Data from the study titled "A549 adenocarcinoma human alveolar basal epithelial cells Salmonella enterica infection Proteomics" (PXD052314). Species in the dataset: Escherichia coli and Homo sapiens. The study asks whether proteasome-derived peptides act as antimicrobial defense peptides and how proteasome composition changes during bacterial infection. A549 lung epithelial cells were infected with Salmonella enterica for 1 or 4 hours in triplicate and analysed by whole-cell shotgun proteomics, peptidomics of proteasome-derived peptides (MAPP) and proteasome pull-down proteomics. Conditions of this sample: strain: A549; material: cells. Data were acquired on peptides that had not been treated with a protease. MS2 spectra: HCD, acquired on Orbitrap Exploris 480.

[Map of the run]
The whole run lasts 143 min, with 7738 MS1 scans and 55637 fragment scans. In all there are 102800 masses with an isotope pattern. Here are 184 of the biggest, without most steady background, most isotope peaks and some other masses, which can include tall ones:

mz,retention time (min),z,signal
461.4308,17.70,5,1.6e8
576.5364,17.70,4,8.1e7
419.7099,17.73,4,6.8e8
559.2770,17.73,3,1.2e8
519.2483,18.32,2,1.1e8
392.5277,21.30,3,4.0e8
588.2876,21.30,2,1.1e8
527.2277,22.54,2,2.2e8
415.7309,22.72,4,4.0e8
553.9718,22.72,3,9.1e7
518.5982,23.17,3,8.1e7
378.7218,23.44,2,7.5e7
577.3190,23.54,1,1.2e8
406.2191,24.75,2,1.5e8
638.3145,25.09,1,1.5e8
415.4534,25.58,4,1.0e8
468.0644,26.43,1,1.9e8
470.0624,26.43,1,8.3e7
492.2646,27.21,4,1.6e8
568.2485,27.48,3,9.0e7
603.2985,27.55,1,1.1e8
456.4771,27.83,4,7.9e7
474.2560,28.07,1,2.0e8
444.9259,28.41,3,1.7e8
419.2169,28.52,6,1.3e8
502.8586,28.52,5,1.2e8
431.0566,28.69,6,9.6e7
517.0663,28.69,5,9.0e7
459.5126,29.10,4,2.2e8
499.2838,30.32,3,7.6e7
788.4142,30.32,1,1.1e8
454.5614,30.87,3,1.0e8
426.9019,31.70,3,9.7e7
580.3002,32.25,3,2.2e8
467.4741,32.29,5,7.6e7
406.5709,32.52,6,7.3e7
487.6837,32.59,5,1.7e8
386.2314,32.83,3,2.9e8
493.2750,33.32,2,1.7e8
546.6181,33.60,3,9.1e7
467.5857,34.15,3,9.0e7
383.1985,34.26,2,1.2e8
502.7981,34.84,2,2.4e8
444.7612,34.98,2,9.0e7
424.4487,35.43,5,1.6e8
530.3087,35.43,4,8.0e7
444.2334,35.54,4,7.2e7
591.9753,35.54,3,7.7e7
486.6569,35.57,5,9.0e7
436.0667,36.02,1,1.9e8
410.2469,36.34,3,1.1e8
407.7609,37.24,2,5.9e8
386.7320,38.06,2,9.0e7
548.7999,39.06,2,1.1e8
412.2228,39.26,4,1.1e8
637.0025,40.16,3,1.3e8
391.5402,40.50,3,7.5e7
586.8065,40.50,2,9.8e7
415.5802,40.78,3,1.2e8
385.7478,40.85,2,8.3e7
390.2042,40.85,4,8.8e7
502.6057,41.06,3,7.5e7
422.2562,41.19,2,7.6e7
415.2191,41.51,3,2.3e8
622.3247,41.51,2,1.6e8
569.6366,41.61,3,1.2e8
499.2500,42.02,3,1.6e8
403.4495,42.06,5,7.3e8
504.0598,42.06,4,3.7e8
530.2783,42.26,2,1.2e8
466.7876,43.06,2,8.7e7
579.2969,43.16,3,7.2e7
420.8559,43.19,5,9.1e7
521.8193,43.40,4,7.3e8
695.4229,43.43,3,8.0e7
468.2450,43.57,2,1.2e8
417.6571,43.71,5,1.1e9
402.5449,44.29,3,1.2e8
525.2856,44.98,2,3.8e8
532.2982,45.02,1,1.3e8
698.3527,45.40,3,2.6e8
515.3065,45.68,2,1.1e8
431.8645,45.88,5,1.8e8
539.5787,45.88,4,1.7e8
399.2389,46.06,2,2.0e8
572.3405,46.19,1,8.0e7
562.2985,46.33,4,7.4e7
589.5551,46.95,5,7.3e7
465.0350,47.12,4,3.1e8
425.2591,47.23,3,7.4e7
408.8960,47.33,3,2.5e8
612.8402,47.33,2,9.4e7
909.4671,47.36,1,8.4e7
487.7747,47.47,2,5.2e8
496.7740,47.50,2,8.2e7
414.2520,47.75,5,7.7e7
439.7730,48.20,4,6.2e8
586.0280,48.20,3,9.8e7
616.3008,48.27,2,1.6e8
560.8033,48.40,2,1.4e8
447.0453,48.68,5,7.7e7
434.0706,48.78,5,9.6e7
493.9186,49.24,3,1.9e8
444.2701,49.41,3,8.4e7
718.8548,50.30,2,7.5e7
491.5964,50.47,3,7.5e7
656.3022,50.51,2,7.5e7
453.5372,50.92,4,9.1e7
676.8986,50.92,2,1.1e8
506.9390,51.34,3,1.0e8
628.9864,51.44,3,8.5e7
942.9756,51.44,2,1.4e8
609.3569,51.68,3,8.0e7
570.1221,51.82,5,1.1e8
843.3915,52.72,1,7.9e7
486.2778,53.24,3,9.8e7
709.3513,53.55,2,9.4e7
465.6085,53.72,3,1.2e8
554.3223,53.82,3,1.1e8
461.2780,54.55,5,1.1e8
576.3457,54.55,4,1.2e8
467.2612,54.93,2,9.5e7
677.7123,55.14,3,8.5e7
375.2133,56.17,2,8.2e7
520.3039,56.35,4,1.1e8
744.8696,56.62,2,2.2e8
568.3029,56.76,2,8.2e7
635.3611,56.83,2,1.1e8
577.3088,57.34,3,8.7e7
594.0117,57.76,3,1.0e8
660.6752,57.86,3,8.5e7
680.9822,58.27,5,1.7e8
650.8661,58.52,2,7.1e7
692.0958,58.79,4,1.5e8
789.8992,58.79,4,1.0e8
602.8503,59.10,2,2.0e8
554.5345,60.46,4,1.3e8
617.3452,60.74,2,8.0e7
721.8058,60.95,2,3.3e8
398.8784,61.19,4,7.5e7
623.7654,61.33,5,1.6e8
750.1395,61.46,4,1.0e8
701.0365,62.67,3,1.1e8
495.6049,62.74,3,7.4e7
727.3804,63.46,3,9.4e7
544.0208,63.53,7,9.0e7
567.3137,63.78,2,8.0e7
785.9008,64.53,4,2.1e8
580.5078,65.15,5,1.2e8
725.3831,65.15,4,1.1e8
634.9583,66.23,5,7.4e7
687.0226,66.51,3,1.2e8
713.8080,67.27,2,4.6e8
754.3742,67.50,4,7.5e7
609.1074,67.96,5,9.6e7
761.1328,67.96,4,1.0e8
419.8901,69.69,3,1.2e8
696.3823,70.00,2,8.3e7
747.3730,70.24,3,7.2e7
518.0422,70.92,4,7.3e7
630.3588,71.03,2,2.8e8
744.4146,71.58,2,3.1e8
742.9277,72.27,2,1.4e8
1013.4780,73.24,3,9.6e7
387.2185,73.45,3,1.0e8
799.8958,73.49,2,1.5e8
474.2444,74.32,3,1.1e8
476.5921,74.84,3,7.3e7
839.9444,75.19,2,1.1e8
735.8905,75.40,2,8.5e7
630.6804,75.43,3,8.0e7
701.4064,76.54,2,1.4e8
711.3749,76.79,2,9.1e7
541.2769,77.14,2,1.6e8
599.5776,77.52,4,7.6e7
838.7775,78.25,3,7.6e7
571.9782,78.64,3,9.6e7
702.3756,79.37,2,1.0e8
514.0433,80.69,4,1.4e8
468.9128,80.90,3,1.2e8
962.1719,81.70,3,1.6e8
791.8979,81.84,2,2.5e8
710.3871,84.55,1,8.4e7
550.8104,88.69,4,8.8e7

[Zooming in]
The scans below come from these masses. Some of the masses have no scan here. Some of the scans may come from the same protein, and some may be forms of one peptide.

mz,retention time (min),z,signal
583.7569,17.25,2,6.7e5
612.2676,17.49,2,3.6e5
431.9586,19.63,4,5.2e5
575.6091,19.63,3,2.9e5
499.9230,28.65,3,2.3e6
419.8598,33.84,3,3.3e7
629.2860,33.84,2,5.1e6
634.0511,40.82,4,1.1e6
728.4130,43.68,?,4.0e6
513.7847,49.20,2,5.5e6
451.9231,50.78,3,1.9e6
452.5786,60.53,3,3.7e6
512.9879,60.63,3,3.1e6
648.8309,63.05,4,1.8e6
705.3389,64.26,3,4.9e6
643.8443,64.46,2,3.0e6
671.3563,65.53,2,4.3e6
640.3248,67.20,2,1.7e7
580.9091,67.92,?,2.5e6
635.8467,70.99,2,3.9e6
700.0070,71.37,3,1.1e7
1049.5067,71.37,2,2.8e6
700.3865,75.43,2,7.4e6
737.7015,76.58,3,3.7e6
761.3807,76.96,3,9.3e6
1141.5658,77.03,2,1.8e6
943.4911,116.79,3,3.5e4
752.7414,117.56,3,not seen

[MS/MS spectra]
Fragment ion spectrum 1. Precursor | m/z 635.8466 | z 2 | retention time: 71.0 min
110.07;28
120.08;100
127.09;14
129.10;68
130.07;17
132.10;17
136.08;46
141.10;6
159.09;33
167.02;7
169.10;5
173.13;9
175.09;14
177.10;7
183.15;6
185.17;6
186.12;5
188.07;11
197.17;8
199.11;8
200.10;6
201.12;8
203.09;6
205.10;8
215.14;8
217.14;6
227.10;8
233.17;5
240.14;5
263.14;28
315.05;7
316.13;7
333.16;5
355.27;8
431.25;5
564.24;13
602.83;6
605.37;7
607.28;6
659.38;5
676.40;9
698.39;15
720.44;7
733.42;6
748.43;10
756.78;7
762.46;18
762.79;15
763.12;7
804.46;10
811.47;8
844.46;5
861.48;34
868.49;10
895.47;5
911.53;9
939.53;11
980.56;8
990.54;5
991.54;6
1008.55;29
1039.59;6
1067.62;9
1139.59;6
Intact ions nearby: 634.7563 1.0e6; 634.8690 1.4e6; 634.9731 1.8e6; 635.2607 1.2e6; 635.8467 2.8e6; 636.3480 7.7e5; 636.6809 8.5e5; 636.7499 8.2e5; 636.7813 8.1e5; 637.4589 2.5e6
Best candidate: KIISYAQGFML
P(correct): 99%
Fragment assignments:
ion	m/z
imm F	120.08
y(1)+	132.10
imm Y	136.08
y(2)+	263.14
b(3)+	355.27
b(8)++	431.25
b(5)+	605.37
b(6)-NH3+	659.38
b(6)+	676.40
b(7)+	804.46
b(8)-NH3+	844.46
b(8)+	861.48
a(9)+	980.56
b(9)-H2O+	990.54
b(9)+	1008.55
b(10)+	1139.59
Likely co-fragmented peptide: ARDILEIGAQW/2 at m/z 636.34, with y(1)+ 205.10, y(2)+ 333.16, b(6)+ 698.39, b(7)+ 811.47, b(8)+ 868.49, b(9)+ 939.53

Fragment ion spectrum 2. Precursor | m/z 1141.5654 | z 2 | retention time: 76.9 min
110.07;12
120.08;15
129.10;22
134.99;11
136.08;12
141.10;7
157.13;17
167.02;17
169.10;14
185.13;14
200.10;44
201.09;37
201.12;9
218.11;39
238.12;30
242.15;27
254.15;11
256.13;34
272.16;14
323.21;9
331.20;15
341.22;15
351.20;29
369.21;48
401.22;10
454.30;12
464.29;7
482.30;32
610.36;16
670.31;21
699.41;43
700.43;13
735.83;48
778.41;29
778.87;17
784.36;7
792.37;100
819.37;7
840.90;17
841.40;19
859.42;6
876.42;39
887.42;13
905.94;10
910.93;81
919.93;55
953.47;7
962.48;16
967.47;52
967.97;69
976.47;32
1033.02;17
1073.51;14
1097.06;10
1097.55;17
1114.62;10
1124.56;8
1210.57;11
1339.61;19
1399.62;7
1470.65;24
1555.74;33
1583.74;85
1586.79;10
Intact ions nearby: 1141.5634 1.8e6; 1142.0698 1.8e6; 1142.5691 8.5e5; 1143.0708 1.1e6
Best candidate: ALSFYDGYRHEMLPASLIQA
P(correct): 99%
Fragment assignments:
ion	m/z
imm H	110.07
imm F	120.08
imm Y	136.08
internal PA-CO	141.10
a(2)+	157.13
internal PA	169.10
b(2)+	185.13
y(2)-H2O+	200.10
y(2)-NH3+	201.09
internal LS	201.12
y(2)+	218.11
internal PAS-H2O	238.12
internal IQ	242.15
b(3)-H2O+	254.15
internal PAS	256.13
b(3)+	272.16
y(3)+	331.20
internal LPAS	369.21
b(4)-H2O+	401.22
internal PASLI	482.30
internal PASLIQ	610.36
b(11)++	670.31
y(7)+	699.41
b(12)++	735.83
b(13)++	792.37
b(14)++	840.90
b(14)++ M+1	841.40
b(15)++	876.42
b(16)-H2O++	910.93
b(16)++	919.93
b(17)-H2O++	967.47
b(17)-NH3++	967.97
b(17)++	976.47
b(18)++	1033.02
b(9)+	1073.51
b(19)++	1097.06
y(19)-NH3++	1097.55
b(10)+	1210.57
b(11)+	1339.61
b(12)+	1470.65
a(13)+	1555.74
b(13)+	1583.74

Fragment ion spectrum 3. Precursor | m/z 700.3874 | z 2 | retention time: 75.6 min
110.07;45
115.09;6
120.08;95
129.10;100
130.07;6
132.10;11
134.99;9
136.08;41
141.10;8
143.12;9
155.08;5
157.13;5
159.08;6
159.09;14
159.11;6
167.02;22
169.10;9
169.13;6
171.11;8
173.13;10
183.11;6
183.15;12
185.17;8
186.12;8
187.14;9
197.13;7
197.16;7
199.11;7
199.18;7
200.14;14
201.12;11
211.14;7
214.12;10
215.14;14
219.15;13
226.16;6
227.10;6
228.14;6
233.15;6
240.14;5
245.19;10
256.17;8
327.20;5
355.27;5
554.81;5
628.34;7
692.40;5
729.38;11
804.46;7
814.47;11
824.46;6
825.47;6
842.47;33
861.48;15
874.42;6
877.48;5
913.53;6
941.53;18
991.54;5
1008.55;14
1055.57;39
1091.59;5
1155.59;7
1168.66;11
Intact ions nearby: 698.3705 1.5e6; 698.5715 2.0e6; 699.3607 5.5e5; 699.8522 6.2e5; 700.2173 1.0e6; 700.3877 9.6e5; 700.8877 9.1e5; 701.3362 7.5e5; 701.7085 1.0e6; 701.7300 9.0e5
Compared with scan 1, this peptide measures about 129.08 Da heavier. The peaks in common include scan 1's b(3)+, b(7)+, b(8)+, b(9)+ and y(1)+.
Best candidate: KIISYAQGFM[Oxidation]LL
P(correct): 99%
Fragment assignments:
ion	m/z
imm F	120.08
y(1)+	132.10
imm Y	136.08
y(2)+	245.19
b(3)+	355.27
b(7)+	804.46
b(8)+	861.48
b(9)+	1008.55
b(10)-CH4SO+	1091.59
b(10)+	1155.59

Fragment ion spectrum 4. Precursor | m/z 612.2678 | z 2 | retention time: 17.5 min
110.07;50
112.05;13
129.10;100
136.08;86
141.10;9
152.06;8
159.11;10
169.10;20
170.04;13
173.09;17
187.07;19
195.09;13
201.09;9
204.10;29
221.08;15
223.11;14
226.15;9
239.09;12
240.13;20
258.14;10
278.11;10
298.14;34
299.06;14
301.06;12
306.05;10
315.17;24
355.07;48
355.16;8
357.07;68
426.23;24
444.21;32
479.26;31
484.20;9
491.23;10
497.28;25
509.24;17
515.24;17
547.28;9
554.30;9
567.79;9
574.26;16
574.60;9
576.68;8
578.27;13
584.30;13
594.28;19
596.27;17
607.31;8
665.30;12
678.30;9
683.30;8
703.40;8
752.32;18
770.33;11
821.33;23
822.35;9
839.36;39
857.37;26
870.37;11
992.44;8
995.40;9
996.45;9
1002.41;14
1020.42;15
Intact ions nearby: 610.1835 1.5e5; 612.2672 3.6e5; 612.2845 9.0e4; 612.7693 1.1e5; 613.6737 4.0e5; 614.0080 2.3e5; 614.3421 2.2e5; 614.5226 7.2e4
Best candidate: GHGGTVSSSSYNA
P(correct): 99%
Fragment assignments:
ion	m/z
imm H	110.07
imm Y	136.08
y(2)-NH3+	187.07
b(2)+	195.09
y(2)+	204.10
internal GTV-H2O	240.13
internal GTV	258.14
b(6)-H2O+	491.23
b(6)+	509.24
b(7)-H2O+	578.27
b(7)+	596.27
b(8)-H2O+	665.30
b(8)+	683.30
b(9)-H2O+	752.32
b(9)+	770.33
b(10)-H2O+	839.36
b(10)+	857.37
a(11)+	992.44
b(11)-H2O+	1002.41
b(11)+	1020.42

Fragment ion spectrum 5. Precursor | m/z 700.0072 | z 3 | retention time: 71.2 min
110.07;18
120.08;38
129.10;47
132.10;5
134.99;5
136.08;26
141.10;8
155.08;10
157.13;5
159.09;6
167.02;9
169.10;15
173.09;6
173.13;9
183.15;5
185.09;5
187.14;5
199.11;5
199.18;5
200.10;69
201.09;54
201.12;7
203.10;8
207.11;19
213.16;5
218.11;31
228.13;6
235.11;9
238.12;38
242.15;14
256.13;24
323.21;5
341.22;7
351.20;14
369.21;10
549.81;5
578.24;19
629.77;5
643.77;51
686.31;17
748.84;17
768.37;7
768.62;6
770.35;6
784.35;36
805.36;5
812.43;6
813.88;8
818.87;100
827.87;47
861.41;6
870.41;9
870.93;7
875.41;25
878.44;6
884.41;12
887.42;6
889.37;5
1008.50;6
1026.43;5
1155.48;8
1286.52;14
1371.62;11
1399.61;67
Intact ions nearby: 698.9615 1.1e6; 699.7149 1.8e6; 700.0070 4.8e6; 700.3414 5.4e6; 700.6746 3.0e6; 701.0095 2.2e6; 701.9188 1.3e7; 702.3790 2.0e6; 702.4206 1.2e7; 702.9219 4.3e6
Relative to scan 2, the neutral mass is about 184.12 Da lighter. Recurring here: scan 2's y(2)+. Moved by the same mass, divided by the ion's charge: scan 2's b(9)+ to 889.37 (b(7)+ here), b(10)+ to 1026.43 (b(8)+ here), b(11)+ to 1155.48 (b(9)+ here), b(11)++ to 578.24 (b(9)++ here), b(12)+ to 1286.52 (b(10)+ here).
Best candidate: SFYDGYRHEMLPASLIQA
P(correct): 99%
Fragment assignments:
ion	m/z
imm H	110.07
imm F	120.08
imm Y	136.08
internal PA-CO	141.10
internal PA	169.10
internal SL-CO	173.13
y(2)-H2O+	200.10
y(2)-NH3+	201.09
internal SL	201.12
a(2)+	207.11
y(2)+	218.11
b(2)+	235.11
internal PAS-H2O	238.12
internal IQ	242.15
internal PAS	256.13
internal LPAS	369.21
b(9)++	578.24
b(10)++	643.77
b(12)++	748.84
b(13)++	784.35
b(14)-H2O++	818.87
b(14)++	827.87
b(15)-H2O++	875.41
b(15)++	884.41
b(7)+	889.37
b(8)+	1026.43
b(9)+	1155.48
b(10)+	1286.52
a(11)+	1371.62
b(11)+	1399.61

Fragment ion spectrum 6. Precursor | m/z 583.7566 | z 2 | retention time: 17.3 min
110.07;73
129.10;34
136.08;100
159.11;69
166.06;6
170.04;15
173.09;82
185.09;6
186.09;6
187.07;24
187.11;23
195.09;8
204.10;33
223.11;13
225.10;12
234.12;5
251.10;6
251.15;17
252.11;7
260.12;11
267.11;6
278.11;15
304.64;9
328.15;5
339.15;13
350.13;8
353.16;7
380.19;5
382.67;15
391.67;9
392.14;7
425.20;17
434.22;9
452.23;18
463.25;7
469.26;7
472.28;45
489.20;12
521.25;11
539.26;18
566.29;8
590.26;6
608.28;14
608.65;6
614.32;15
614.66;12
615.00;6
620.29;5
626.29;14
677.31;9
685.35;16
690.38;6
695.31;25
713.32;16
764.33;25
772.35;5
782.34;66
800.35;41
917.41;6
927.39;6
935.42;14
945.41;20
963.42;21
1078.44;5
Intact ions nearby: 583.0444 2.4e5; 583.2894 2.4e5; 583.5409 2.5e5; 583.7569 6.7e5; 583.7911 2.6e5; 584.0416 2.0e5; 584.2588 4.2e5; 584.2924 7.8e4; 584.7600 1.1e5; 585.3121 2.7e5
Relative to scan 4, this peptide measures about 57.02 Da lighter. Shared peaks include that scan's y(2)+. Shifted by that mass: that scan's b(6)+ to 452.23 (b(5)+ here), b(7)+ to 539.26 (b(6)+ here), b(8)+ to 626.29 (b(7)+ here), b(9)+ to 713.32 (b(8)+ here), b(10)+ to 800.35 (b(9)+ here).
Best candidate: HGGTVSSSSYNA
P(correct): 99%
Fragment assignments:
ion	m/z
imm H	110.07
imm Y	136.08
internal VS-CO	159.11
y(2)-H2O+	186.09
y(2)-NH3+	187.07
internal VS	187.11
b(2)+	195.09
y(2)+	204.10
internal SY-CO	223.11
internal SY	251.10
b(3)+	252.11
internal YN	278.11
b(7)-H2O++	304.64
y(3)-NH3+	350.13
b(4)+	353.16
b(9)-H2O++	391.67
b(5)-H2O+	434.22
b(5)+	452.23
b(6)-H2O+	521.25
b(6)+	539.26
b(7)-H2O+	608.28
b(7)+	626.29
b(8)-H2O+	695.31
b(8)+	713.32
a(9)+	772.35
b(9)-H2O+	782.34
b(9)+	800.35
a(10)+	935.42
b(10)-H2O+	945.41
b(10)+	963.42

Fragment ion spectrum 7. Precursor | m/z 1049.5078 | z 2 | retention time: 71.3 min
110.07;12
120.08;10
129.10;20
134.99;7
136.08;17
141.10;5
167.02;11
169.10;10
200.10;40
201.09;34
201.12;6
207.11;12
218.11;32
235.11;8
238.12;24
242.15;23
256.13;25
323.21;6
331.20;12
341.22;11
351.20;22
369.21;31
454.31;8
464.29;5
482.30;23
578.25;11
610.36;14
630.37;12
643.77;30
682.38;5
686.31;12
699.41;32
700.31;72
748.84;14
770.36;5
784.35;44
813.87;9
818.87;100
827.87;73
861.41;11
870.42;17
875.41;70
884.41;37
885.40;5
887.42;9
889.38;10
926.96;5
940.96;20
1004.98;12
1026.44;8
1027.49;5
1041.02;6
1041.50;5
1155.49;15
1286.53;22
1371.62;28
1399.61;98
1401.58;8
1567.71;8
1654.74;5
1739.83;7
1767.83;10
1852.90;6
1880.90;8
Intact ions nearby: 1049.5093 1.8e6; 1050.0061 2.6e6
Same neutral mass as scan 5, at another charge and at about the same time. Recurring here: that scan's b(10)+, b(10)++, b(11)+, b(12)++, b(13)++, b(14)++, b(15)++ and y(2)+.
Best candidate: SFYDGYRHEMLPASLIQA
P(correct): 99%
Fragment assignments:
ion	m/z
imm H	110.07
imm F	120.08
imm Y	136.08
internal PA-CO	141.10
internal PA	169.10
y(2)-H2O+	200.10
y(2)-NH3+	201.09
internal SL	201.12
a(2)+	207.11
y(2)+	218.11
b(2)+	235.11
internal PAS-H2O	238.12
internal IQ	242.15
internal PAS	256.13
y(3)+	331.20
internal LPAS	369.21
internal PASLI	482.30
b(9)++	578.25
internal PASLIQ	610.36
b(10)++	643.77
y(7)-NH3+	682.38
y(7)+	699.41
b(11)++	700.31
b(12)++	748.84
b(13)++	784.35
b(14)-H2O++	818.87
b(14)++	827.87
b(15)-H2O++	875.41
b(15)++	884.41
b(7)+	889.38
b(16)++	940.96
b(17)++	1004.98
b(8)+	1026.44
b(9)+	1155.49
b(10)+	1286.53
a(11)+	1371.62
b(11)+	1399.61
b(13)+	1567.71
b(14)+	1654.74
a(15)+	1739.83
b(15)+	1767.83
a(16)+	1852.90
b(16)+	1880.90

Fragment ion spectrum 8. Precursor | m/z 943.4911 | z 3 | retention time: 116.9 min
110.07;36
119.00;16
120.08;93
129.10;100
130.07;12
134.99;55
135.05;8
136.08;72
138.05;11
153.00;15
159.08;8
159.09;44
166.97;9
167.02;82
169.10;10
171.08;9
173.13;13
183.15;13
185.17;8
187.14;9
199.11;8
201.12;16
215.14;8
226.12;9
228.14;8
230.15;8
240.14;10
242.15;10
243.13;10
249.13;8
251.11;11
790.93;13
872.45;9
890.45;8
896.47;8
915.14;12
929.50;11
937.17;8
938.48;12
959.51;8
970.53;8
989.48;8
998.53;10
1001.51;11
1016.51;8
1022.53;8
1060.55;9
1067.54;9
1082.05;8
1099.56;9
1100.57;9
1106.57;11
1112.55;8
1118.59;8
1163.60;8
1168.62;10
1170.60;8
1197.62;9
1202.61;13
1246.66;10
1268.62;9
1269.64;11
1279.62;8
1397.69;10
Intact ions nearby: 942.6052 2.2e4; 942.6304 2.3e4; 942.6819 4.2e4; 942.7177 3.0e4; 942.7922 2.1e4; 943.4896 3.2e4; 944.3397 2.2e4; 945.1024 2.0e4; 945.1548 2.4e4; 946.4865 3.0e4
Best candidate: no peptide assigned

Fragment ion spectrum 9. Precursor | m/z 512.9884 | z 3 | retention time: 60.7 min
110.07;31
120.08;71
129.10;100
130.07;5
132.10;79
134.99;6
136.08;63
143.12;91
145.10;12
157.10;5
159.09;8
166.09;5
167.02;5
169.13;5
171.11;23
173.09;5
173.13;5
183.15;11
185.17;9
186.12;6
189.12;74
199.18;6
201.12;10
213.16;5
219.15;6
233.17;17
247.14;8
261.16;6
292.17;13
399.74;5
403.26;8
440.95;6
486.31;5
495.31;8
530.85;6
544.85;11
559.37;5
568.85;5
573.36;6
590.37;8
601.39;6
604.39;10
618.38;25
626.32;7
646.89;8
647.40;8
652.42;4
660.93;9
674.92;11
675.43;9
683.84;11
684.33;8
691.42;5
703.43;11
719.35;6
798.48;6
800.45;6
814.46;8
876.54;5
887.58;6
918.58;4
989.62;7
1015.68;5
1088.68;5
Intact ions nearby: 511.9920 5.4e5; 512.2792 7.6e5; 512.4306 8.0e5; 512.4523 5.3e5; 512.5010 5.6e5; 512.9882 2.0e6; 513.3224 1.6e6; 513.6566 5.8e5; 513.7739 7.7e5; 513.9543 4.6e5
Best candidate: GLYKKTGKLVFLGL
P(correct): 99%
Fragment assignments:
ion	m/z
imm F	120.08
y(1)+	132.10
imm Y	136.08
a(2)+	143.12
b(2)+	171.11
internal LV-CO	185.17
internal GK	186.12
y(2)+	189.12
internal LV	213.16
internal FL-CO	233.17
internal VF	247.14
internal FL	261.16
internal YK	292.17
b(9)-H2O++	486.31
b(9)++	495.31
b(10)++	544.85
b(5)+	590.37
b(11)++	618.38
b(12)++	674.92
b(6)+	691.42
b(13)++	703.43
b(8)+	876.54
b(9)+	989.62
b(10)+	1088.68

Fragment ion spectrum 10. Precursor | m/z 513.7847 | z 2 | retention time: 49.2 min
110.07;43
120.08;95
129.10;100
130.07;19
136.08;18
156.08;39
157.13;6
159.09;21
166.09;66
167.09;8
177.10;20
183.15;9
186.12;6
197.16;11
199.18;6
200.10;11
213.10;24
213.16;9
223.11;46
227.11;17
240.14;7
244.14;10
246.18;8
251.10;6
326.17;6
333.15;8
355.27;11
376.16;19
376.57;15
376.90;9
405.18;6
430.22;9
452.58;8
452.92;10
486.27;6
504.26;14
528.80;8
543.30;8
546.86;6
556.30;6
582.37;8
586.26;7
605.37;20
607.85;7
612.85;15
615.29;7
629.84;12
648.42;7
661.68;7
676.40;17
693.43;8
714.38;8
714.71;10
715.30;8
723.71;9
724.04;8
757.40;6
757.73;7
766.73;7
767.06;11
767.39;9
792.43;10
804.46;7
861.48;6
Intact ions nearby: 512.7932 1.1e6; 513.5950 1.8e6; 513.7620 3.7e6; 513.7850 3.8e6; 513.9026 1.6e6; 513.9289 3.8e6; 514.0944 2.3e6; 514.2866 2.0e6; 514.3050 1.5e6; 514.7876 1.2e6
Compared with scan 1, the neutral mass is about 244.12 Da lighter. The peaks in common include that scan's b(3)+, b(5)+, b(6)+, b(7)+ and b(8)+.
Best candidate: KIISYAQGF
P(correct): 99%
Fragment assignments:
ion	m/z
imm F	120.08
imm Y	136.08
y(1)+	166.09
y(1)+ M+1	167.09
y(2)+	223.11
y(3)-H2O+	333.15
b(3)+	355.27
y(4)-NH3+	405.18
b(5)+	605.37
b(6)+	676.40
b(7)+	804.46
b(8)+	861.48
Likely co-fragmented peptide: SRWLKTRQVCPLDNREWEFQKYGH/6 at m/z 513.60, with y(1)+ 156.08, y(2)+ 213.10, y(3)+ 376.16, b(3)+ 430.22, y(4)+ 504.26, b(4)+ 543.30

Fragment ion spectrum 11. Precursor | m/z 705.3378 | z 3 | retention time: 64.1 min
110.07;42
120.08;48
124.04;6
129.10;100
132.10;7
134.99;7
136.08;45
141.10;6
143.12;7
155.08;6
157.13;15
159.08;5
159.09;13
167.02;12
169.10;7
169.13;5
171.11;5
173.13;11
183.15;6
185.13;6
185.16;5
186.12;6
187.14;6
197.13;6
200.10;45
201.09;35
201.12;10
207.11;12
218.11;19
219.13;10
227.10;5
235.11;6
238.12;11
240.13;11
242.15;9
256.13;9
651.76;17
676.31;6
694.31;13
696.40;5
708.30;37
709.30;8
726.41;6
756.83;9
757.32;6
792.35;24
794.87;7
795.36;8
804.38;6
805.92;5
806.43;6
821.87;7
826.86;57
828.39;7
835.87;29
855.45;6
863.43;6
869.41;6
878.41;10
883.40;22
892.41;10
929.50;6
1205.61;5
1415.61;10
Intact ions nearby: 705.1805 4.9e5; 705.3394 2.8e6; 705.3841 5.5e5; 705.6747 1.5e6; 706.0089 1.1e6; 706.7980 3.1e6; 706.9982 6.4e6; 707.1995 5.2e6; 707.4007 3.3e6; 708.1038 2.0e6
Relative to scan 7, the neutral mass is about 15.99 Da heavier. Recurring here: scan 7's b(2)+ and y(2)+. Shifted by that mass, divided by the ion's charge: that scan's b(10)++ to 651.76, b(11)+ to 1415.61, b(11)++ to 708.30, b(12)++ to 756.83, b(13)++ to 792.35.
Best candidate: SFYDGYRHEM[Oxidation]LPASLIQA
P(correct): 90%
Fragment assignments:
ion	m/z
imm H	110.07
imm F	120.08
imm Y	136.08
internal PA-CO	141.10
internal AS	159.08
internal PA	169.10
internal SL-CO	173.13
y(2)-H2O+	200.10
y(2)-NH3+	201.09
internal SL	201.12
a(2)+	207.11
y(2)+	218.11
b(2)+	235.11
internal PAS-H2O	238.12
internal IQ	242.15
internal PAS	256.13
b(10)++	651.76
b(11)++	708.30
b(12)++	756.83
b(13)++	792.35
b(14)-H2O++	826.86
b(14)++	835.87
b(15)-H2O++	883.40
b(15)++	892.41
b(11)+	1415.61

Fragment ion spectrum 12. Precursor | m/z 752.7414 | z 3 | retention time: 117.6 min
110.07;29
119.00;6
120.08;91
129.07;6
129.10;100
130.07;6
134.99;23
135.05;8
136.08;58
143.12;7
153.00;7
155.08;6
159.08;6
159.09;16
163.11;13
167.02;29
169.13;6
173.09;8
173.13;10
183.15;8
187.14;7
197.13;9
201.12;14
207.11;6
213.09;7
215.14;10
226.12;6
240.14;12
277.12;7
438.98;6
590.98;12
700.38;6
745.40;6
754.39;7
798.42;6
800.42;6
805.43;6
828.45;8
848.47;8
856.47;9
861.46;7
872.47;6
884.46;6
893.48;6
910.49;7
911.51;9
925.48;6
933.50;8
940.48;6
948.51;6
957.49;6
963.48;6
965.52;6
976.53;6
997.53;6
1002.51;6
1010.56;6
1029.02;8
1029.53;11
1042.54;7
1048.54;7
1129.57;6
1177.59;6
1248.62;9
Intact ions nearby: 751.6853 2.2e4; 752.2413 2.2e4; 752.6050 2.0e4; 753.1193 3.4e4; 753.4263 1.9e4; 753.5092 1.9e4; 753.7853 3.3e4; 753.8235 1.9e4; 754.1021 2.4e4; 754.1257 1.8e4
Best candidate: no peptide assigned

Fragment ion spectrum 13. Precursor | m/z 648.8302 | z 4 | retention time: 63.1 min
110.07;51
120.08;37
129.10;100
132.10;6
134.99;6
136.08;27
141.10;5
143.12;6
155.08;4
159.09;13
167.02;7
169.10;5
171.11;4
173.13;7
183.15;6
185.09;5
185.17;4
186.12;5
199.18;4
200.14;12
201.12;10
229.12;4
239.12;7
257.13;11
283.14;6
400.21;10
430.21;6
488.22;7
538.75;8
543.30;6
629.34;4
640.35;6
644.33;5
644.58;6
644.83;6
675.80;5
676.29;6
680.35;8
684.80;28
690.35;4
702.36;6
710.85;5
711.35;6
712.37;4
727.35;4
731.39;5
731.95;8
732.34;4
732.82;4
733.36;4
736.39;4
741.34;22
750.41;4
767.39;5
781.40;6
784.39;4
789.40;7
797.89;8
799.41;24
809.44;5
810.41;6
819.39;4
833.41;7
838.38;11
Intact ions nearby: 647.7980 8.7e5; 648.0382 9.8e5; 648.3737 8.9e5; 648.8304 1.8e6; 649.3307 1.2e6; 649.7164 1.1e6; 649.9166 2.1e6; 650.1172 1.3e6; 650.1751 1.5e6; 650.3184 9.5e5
Best candidate: QRDYFGAHTYELLAKPGQFIHT
P(correct): 90%
Fragment assignments:
ion	m/z
imm H	110.07
imm F	120.08
imm Y	136.08
internal PG	155.08
internal AK	200.14
y(2)-H2O+	239.12
y(2)+	257.13
internal PGQ	283.14
y(7)++	400.21
internal PGQF	430.21
b(8)++	488.22
b(9)++	538.75
internal PGQFI	543.30
p-H2O++++	644.33
p-NH3++++	644.58
p-NH3++++ M+1	644.83
b(11)-H2O++	675.80
b(11)-NH3++	676.29
internal PGQFIH	680.35
b(11)++	684.80
y(6)+	702.36
b(12)-H2O++	732.34
b(12)-NH3++	732.82
b(12)++	741.34
y(13)-NH3++	750.41
y(7)-H2O+	781.40
b(13)++	797.89
y(7)+	799.41
y(14)++	809.44
b(14)++	833.41
b(7)+	838.38

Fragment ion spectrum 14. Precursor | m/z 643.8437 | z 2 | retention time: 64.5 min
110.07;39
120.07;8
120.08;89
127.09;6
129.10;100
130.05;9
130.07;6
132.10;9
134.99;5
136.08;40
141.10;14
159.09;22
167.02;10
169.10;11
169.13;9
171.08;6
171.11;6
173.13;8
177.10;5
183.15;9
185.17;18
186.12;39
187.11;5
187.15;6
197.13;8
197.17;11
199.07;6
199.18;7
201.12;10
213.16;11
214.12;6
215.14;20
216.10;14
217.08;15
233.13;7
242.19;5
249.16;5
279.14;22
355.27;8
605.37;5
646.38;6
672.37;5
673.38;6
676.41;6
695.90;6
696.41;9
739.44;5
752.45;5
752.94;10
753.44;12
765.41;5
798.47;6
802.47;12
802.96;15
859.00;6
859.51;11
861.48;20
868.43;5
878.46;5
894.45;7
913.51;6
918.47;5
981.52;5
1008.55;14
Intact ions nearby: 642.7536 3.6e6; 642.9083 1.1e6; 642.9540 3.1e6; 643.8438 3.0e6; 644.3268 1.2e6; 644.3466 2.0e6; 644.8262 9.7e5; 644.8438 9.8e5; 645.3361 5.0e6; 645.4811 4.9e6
Relative to scan 1, this peptide measures about 15.99 Da heavier. Shared peaks include scan 1's b(3)+, b(5)+, b(6)+, b(8)+, b(9)+ and y(1)+. Shifted by that mass: that scan's y(2)+ to 279.14.
Best candidate: KIISYAQGFM[Oxidation]L
P(correct): 99%
Fragment assignments:
ion	m/z
imm F	120.08
y(1)+	132.10
imm Y	136.08
y(2)-CH4SO+	215.14
b(2)+	242.19
y(2)+	279.14
b(3)+	355.27
b(5)+	605.37
b(6)+	676.41
b(8)+	861.48
y(8)-CH4SO+	868.43
b(9)+	1008.55

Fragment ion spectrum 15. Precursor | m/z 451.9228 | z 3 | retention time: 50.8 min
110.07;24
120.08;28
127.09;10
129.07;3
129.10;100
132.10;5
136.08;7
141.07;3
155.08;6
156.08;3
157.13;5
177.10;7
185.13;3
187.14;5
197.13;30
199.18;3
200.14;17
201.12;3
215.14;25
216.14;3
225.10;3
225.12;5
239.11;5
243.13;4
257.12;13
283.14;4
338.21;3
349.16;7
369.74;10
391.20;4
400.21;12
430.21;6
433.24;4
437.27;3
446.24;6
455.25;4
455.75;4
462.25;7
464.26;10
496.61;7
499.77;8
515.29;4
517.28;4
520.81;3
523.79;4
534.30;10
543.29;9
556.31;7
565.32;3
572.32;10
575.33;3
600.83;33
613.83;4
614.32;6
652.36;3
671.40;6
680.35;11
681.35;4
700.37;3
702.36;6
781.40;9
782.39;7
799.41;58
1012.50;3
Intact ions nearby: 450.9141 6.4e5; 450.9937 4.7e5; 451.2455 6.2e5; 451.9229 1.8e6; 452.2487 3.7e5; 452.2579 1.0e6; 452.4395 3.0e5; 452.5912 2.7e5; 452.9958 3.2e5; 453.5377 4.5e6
Against scan 13, the neutral mass is about 1238.55 Da lighter. Recurring here: that scan's y(2)+, y(6)+, y(7)+ and y(7)++.
Best candidate: ELLAKPGQFIHT
P(correct): 99%
Fragment assignments:
ion	m/z
imm H	110.07
imm F	120.08
y(2)++	129.07
a(2)+	215.14
b(2)-H2O+	225.12
y(2)-H2O+	239.11
b(2)+	243.13
y(2)+	257.12
internal PGQ	283.14
b(3)-H2O+	338.21
y(7)-H2O++	391.20
y(7)++	400.21
internal PGQF	430.21
p-NH3+++	446.24
y(8)-H2O++	455.25
y(8)-NH3++	455.75
y(8)++	464.26
y(9)++	499.77
y(4)+	517.28
internal PGQFI	543.29
y(10)++	556.31
internal PGQFIH	680.35
y(6)+	702.36
y(7)-H2O+	781.40
y(7)-NH3+	782.39
y(7)+	799.41

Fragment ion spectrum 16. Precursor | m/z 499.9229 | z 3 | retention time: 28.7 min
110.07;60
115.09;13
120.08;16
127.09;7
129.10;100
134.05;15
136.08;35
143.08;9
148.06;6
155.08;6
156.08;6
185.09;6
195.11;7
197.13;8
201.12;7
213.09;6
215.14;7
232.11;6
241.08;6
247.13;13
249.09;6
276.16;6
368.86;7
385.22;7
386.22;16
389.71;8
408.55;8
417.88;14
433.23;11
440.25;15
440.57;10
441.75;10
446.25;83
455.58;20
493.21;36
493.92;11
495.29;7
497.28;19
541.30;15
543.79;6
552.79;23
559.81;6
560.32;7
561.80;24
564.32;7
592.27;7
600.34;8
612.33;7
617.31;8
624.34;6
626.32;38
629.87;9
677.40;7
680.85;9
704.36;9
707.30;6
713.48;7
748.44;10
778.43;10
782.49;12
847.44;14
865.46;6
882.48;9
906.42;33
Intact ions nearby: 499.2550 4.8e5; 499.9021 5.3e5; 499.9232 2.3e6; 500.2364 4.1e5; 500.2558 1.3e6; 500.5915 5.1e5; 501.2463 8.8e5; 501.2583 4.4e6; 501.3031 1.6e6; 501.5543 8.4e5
Best candidate: HERLLESKEELD
P(correct): 99%
Fragment assignments:
ion	m/z
imm H	110.07
y(1)+	134.05
y(2)+	247.13
b(6)++	389.71
b(7)++	433.23
p-H2O+++	493.92
b(8)++	497.28
b(9)-H2O++	552.79
b(9)++	561.80
b(10)-H2O++	617.31
b(10)++	626.32
y(11)++	680.85
b(6)+	778.43
b(7)-H2O+	847.44
b(7)+	865.46
Likely co-fragmented peptide: KPDVTYSDVGGCKE/3 at m/z 499.90, with y(1)+ 148.06, y(2)+ 276.16, y(5)+ 493.21, b(5)+ 541.30, b(6)+ 704.36, y(7)+ 707.30, b(8)+ 906.42

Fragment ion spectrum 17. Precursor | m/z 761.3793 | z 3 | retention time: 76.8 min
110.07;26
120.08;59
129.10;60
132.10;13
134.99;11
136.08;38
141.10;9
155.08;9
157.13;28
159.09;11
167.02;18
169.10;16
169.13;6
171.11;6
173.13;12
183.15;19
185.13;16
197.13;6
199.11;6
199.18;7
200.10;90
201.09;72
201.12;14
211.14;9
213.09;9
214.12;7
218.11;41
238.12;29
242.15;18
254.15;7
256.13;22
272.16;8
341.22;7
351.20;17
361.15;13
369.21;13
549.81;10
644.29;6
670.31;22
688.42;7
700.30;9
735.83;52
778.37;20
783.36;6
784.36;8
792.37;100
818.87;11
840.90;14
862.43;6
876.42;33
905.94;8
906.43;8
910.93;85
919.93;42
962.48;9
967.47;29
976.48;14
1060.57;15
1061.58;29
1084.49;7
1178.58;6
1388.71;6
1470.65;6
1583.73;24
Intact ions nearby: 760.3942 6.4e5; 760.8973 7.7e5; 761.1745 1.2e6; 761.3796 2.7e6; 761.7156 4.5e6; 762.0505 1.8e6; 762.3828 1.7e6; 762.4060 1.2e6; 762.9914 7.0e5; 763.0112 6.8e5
The same neutral mass as scan 2, at another charge and at about the same time. Recurring here: scan 2's b(12)++, b(13)+, b(13)++, b(14)++, b(15)++, b(16)++, b(17)++ and y(2)+.
Best candidate: ALSFYDGYRHEMLPASLIQA
P(correct): 99%
Fragment assignments:
ion	m/z
imm H	110.07
imm F	120.08
imm Y	136.08
internal PA-CO	141.10
a(2)+	157.13
internal PA	169.10
internal LS-CO	173.13
internal LP-CO	183.15
b(2)+	185.13
y(2)-H2O+	200.10
y(2)-NH3+	201.09
internal LS	201.12
internal LP	211.14
y(2)+	218.11
internal PAS-H2O	238.12
internal IQ	242.15
b(3)-H2O+	254.15
internal PAS	256.13
b(3)+	272.16
internal LPAS	369.21
b(11)++	670.31
b(12)++	735.83
b(13)-H2O++	783.36
b(13)++	792.37
b(14)++	840.90
b(15)++	876.42
b(16)-H2O++	910.93
b(16)++	919.93
b(17)-H2O++	967.47
b(17)++	976.48
b(12)+	1470.65
b(13)+	1583.73

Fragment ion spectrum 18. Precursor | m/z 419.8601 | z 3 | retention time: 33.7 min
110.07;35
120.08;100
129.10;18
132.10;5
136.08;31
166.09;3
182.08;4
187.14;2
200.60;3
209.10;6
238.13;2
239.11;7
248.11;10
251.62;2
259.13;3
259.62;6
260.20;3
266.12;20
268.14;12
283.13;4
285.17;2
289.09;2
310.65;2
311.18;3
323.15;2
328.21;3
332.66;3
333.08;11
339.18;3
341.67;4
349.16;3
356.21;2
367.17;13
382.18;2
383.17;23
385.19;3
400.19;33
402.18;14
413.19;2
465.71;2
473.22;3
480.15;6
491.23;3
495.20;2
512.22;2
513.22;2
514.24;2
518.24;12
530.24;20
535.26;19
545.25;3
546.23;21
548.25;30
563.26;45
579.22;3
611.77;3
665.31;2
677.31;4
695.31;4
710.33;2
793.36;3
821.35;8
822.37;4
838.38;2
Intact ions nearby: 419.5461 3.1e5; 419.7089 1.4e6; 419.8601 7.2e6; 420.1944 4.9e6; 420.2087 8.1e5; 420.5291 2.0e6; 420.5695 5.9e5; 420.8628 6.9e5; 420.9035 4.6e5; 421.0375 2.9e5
Best candidate: QRDYFGAHTY
P(correct): 99%
Fragment assignments:
ion	m/z
imm H	110.07
imm F	120.08
imm Y	136.08
y(1)+	182.08
b(3)++	200.60
internal AH	209.10
internal HT	239.11
internal GAH	266.12
y(2)+	283.13
b(2)+	285.17
internal GAHT	367.17
b(3)-H2O+	382.18
b(3)-NH3+	383.17
b(3)+	400.19
y(3)-H2O+	402.18
internal FGAH	413.19
y(4)-H2O+	473.22
y(4)+	491.23
y(5)-H2O+	530.24
a(4)+	535.26
b(4)-H2O+	545.25
b(4)-NH3+	546.23
y(5)+	548.25
b(4)+	563.26
y(6)-H2O+	677.31
y(6)+	695.31
b(5)+	710.33
b(7)-NH3+	821.35
b(7)+	838.38

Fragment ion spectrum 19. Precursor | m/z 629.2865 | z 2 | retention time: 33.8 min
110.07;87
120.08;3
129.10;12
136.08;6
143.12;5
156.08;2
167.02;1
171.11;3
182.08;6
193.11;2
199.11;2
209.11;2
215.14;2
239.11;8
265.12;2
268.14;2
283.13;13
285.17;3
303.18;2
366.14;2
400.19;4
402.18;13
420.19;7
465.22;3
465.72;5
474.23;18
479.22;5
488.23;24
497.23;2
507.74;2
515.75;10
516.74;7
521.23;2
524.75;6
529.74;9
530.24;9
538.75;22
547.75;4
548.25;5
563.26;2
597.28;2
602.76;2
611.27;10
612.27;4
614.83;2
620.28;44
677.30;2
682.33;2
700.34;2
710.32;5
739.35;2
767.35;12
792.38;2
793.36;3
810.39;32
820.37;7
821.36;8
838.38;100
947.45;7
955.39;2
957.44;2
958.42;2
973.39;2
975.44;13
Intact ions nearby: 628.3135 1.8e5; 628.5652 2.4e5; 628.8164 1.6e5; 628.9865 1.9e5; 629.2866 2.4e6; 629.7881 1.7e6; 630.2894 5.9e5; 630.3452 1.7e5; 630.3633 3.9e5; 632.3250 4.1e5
The same neutral mass as scan 18, at another charge and at about the same time. Shared peaks include scan 18's b(2)+, b(3)+, b(4)+, b(5)+, b(7)+, y(1)+, y(2)+ and y(5)+.
Best candidate: QRDYFGAHTY
P(correct): 99%
Fragment assignments:
ion	m/z
imm H	110.07
imm F	120.08
imm Y	136.08
y(1)+	182.08
internal AH	209.11
internal HT	239.11
y(2)-H2O+	265.12
b(2)-NH3+	268.14
y(2)+	283.13
b(2)+	285.17
b(3)+	400.19
y(3)-H2O+	402.18
y(3)+	420.19
b(8)-H2O++	479.22
b(8)++	488.23
b(9)-H2O++	529.74
y(5)-H2O+	530.24
b(9)++	538.75
y(5)+	548.25
b(4)+	563.26
p-H2O++	620.28
y(6)-H2O+	677.30
a(5)+	682.33
b(5)+	710.32
a(6)+	739.35
b(6)+	767.35
a(7)+	810.39
b(7)-H2O+	820.37
b(7)-NH3+	821.36
b(7)+	838.38
a(8)+	947.45
y(8)-H2O+	955.39
b(8)-H2O+	957.44
b(8)-NH3+	958.42
b(8)+	975.44

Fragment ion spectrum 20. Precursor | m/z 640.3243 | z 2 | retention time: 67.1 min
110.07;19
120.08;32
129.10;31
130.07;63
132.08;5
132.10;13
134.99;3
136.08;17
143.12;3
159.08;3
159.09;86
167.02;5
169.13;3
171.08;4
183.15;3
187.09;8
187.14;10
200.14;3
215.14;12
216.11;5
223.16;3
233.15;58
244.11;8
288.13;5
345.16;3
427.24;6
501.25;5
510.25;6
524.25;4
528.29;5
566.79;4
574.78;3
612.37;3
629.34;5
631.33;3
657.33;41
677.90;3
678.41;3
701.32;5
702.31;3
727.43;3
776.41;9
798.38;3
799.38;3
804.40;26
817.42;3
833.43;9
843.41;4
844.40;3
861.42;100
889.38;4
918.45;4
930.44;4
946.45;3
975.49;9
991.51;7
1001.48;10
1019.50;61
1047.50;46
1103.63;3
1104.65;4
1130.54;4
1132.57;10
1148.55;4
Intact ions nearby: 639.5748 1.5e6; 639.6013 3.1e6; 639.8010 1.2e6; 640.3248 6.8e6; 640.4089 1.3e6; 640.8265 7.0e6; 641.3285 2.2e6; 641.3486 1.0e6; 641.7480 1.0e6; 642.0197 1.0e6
Best candidate: RQAATEFGWTL
P(correct): 99%
Fragment assignments:
ion	m/z
imm F	120.08
y(1)+	132.10
imm W	159.09
y(2)-H2O+	215.14
internal GW-CO	216.11
y(2)+	233.15
internal GW	244.11
internal WT	288.13
internal GWT	345.16
b(4)+	427.24
b(9)++	524.25
b(5)+	528.29
b(10)++	574.78
a(6)+	629.34
p-H2O++	631.33
b(6)+	657.33
a(7)+	776.41
b(7)+	804.40
a(8)+	833.43
b(8)-H2O+	843.41
b(8)-NH3+	844.40
b(8)+	861.42
a(9)+	1019.50
b(9)+	1047.50
b(10)-H2O+	1130.54
b(10)+	1148.55

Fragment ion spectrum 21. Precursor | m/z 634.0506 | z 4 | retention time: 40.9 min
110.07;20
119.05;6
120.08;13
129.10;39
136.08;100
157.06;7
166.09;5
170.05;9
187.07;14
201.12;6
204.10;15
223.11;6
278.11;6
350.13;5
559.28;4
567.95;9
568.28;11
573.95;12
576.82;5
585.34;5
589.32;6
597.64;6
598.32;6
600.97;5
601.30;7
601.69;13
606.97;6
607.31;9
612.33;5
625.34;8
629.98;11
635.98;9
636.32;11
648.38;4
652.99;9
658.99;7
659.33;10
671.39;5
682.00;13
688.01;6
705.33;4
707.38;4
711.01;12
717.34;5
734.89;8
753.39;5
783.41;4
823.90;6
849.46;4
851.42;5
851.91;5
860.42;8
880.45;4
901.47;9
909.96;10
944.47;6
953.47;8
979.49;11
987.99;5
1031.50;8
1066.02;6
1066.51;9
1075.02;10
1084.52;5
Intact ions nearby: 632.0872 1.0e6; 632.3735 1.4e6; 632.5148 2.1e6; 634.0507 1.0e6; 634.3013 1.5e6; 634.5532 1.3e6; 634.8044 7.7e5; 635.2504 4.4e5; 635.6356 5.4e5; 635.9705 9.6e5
Best candidate: KPGQFIHTNWTGHGGTVSSSSYNA
P(correct): 60%
Fragment assignments:
ion	m/z
imm H	110.07
imm F	120.08
imm Y	136.08
y(2)-NH3+	187.07
internal TV	201.12
y(2)+	204.10
internal YN	278.11
y(3)-NH3+	350.13
b(16)+++	573.95
b(17)+++	606.97
b(17)+++ M+1	607.31
b(18)+++	635.98
b(18)+++ M+1	636.32
b(6)+	671.39
b(16)-H2O++	851.42
b(16)-NH3++	851.91
b(16)++	860.42
b(17)++	909.96
b(18)-H2O++	944.47
b(18)++	953.47
b(19)-H2O++	987.99
b(20)-H2O++	1031.50
b(21)-H2O++	1075.02

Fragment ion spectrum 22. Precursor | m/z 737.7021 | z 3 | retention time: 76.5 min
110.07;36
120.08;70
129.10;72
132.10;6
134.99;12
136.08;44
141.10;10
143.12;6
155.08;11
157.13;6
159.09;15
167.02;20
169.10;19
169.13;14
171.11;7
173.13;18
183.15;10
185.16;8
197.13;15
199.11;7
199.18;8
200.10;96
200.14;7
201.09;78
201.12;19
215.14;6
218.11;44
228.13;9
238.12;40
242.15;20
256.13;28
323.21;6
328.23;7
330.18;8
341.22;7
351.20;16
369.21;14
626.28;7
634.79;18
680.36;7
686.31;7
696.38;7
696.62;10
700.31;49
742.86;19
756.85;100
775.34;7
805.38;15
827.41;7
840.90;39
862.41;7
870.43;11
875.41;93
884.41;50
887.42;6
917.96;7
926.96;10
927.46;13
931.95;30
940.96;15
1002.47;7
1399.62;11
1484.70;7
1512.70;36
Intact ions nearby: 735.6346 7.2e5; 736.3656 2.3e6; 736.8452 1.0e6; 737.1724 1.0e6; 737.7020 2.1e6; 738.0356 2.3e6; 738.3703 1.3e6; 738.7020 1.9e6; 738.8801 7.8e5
Against scan 17, this peptide measures about 71.03 Da lighter. The peaks in common include that scan's y(2)+. Shifted by that mass, divided by the ion's charge: scan 17's b(3)+ to 201.12 (b(2)+ here), b(11)++ to 634.79 (b(10)++ here), b(12)+ to 1399.62 (b(11)+ here), b(12)++ to 700.31 (b(11)++ here), b(13)+ to 1512.70 (b(12)+ here).
Best candidate: LSFYDGYRHEMLPASLIQA
P(correct): 99%
Fragment assignments:
ion	m/z
imm H	110.07
imm F	120.08
imm Y	136.08
internal PA-CO	141.10
internal PA	169.10
a(2)+	173.13
y(2)-H2O+	200.10
y(2)-NH3+	201.09
b(2)+	201.12
y(2)+	218.11
internal PAS-H2O	238.12
internal IQ	242.15
internal PAS	256.13
b(3)-H2O+	330.18
internal LPAS	369.21
b(5)+	626.28
b(10)++	634.79
b(11)++	700.31
b(12)++	756.85
b(13)++	805.38
b(14)++	840.90
b(15)-H2O++	875.41
b(15)++	884.41
b(16)-H2O++	931.95
b(16)++	940.96
b(8)+	1002.47
b(11)+	1399.62
a(12)+	1484.70
b(12)+	1512.70

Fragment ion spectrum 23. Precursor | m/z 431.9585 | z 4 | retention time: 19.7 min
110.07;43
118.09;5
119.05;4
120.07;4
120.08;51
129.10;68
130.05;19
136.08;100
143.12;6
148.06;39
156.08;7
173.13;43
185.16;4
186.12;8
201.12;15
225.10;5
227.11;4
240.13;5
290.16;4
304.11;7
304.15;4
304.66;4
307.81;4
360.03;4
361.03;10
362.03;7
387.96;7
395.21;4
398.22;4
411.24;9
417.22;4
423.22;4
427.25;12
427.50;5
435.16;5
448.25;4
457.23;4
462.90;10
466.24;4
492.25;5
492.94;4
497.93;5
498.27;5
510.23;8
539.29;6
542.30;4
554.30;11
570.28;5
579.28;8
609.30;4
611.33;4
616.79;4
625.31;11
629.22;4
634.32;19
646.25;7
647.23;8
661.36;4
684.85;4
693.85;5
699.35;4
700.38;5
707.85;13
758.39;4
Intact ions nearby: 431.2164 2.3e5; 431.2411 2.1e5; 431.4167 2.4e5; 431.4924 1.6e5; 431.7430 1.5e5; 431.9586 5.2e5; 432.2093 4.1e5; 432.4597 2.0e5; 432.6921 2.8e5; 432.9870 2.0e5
Best candidate: KEHDVKKEDGTFYE
P(correct): 90%
Fragment assignments:
ion	m/z
imm H	110.07
imm F	120.08
y(1)-H2O+	130.05
imm Y	136.08
y(1)+	148.06
b(2)-H2O+	240.13
b(3)+	395.21
b(11)+++	423.22
b(4)+	510.23
b(5)+	609.30
b(11)-H2O++	625.31
b(11)++	634.32
b(12)-NH3++	699.35
b(12)++	707.85

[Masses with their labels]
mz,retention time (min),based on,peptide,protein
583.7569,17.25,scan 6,HGGTVSSSSYNA,PGD
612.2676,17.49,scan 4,GHGGTVSSSSYNA,PGD
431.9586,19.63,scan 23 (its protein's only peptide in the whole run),KEHDVKKEDGTFYE,NARS1 (rests on one peptide)
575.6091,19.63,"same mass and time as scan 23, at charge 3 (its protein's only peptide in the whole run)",KEHDVKKEDGTFYE,NARS1 (rests on one peptide)
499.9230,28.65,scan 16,HERLLESKEELD,SAR1B
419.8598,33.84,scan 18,QRDYFGAHTY,PGD
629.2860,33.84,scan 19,QRDYFGAHTY,PGD
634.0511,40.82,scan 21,KPGQFIHTNWTGHGGTVSSSSYNA (uncertain),"PGD, if the peptide is right"
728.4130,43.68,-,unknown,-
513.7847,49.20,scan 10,KIISYAQGF,PGD
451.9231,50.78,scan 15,ELLAKPGQFIHT,PGD
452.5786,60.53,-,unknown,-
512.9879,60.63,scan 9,GLYKKTGKLVFLGL,SAR1B
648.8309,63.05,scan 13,QRDYFGAHTYELLAKPGQFIHT,PGD
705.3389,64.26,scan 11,SFYDGYRHEM[Oxidation]LPASLIQA,PGD
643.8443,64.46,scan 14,KIISYAQGFM[Oxidation]L,PGD
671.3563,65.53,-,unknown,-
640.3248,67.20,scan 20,RQAATEFGWTL,PGD
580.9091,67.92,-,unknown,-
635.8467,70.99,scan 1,KIISYAQGFML,PGD
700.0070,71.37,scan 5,SFYDGYRHEMLPASLIQA,PGD
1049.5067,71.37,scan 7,SFYDGYRHEMLPASLIQA,PGD
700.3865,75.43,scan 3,KIISYAQGFM[Oxidation]LL,PGD
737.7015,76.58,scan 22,LSFYDGYRHEMLPASLIQA,PGD
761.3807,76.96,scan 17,ALSFYDGYRHEMLPASLIQA,PGD
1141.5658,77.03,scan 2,ALSFYDGYRHEMLPASLIQA,PGD
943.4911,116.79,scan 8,unknown,-
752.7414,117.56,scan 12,unknown,-

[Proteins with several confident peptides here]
- Scans 1, 2, 3, 4, 5, 6, 7, 10, 11, 13, 14, 15, 17, 18, 19, 20 and 22: 12 peptides of 6-phosphogluconate dehydrogenase, decarboxylating (PGD, P52209). These scans cover residues 331-353, 426-467 and 471-483 of its 483 residues. Scan 21 may belong here too.
- Scans 9 and 16: 2 peptides of Small COPII coat GTPase SAR1B (SAR1B, Q9Y6B6). These scans cover residues 20-33 and 105-116 of its 198 residues.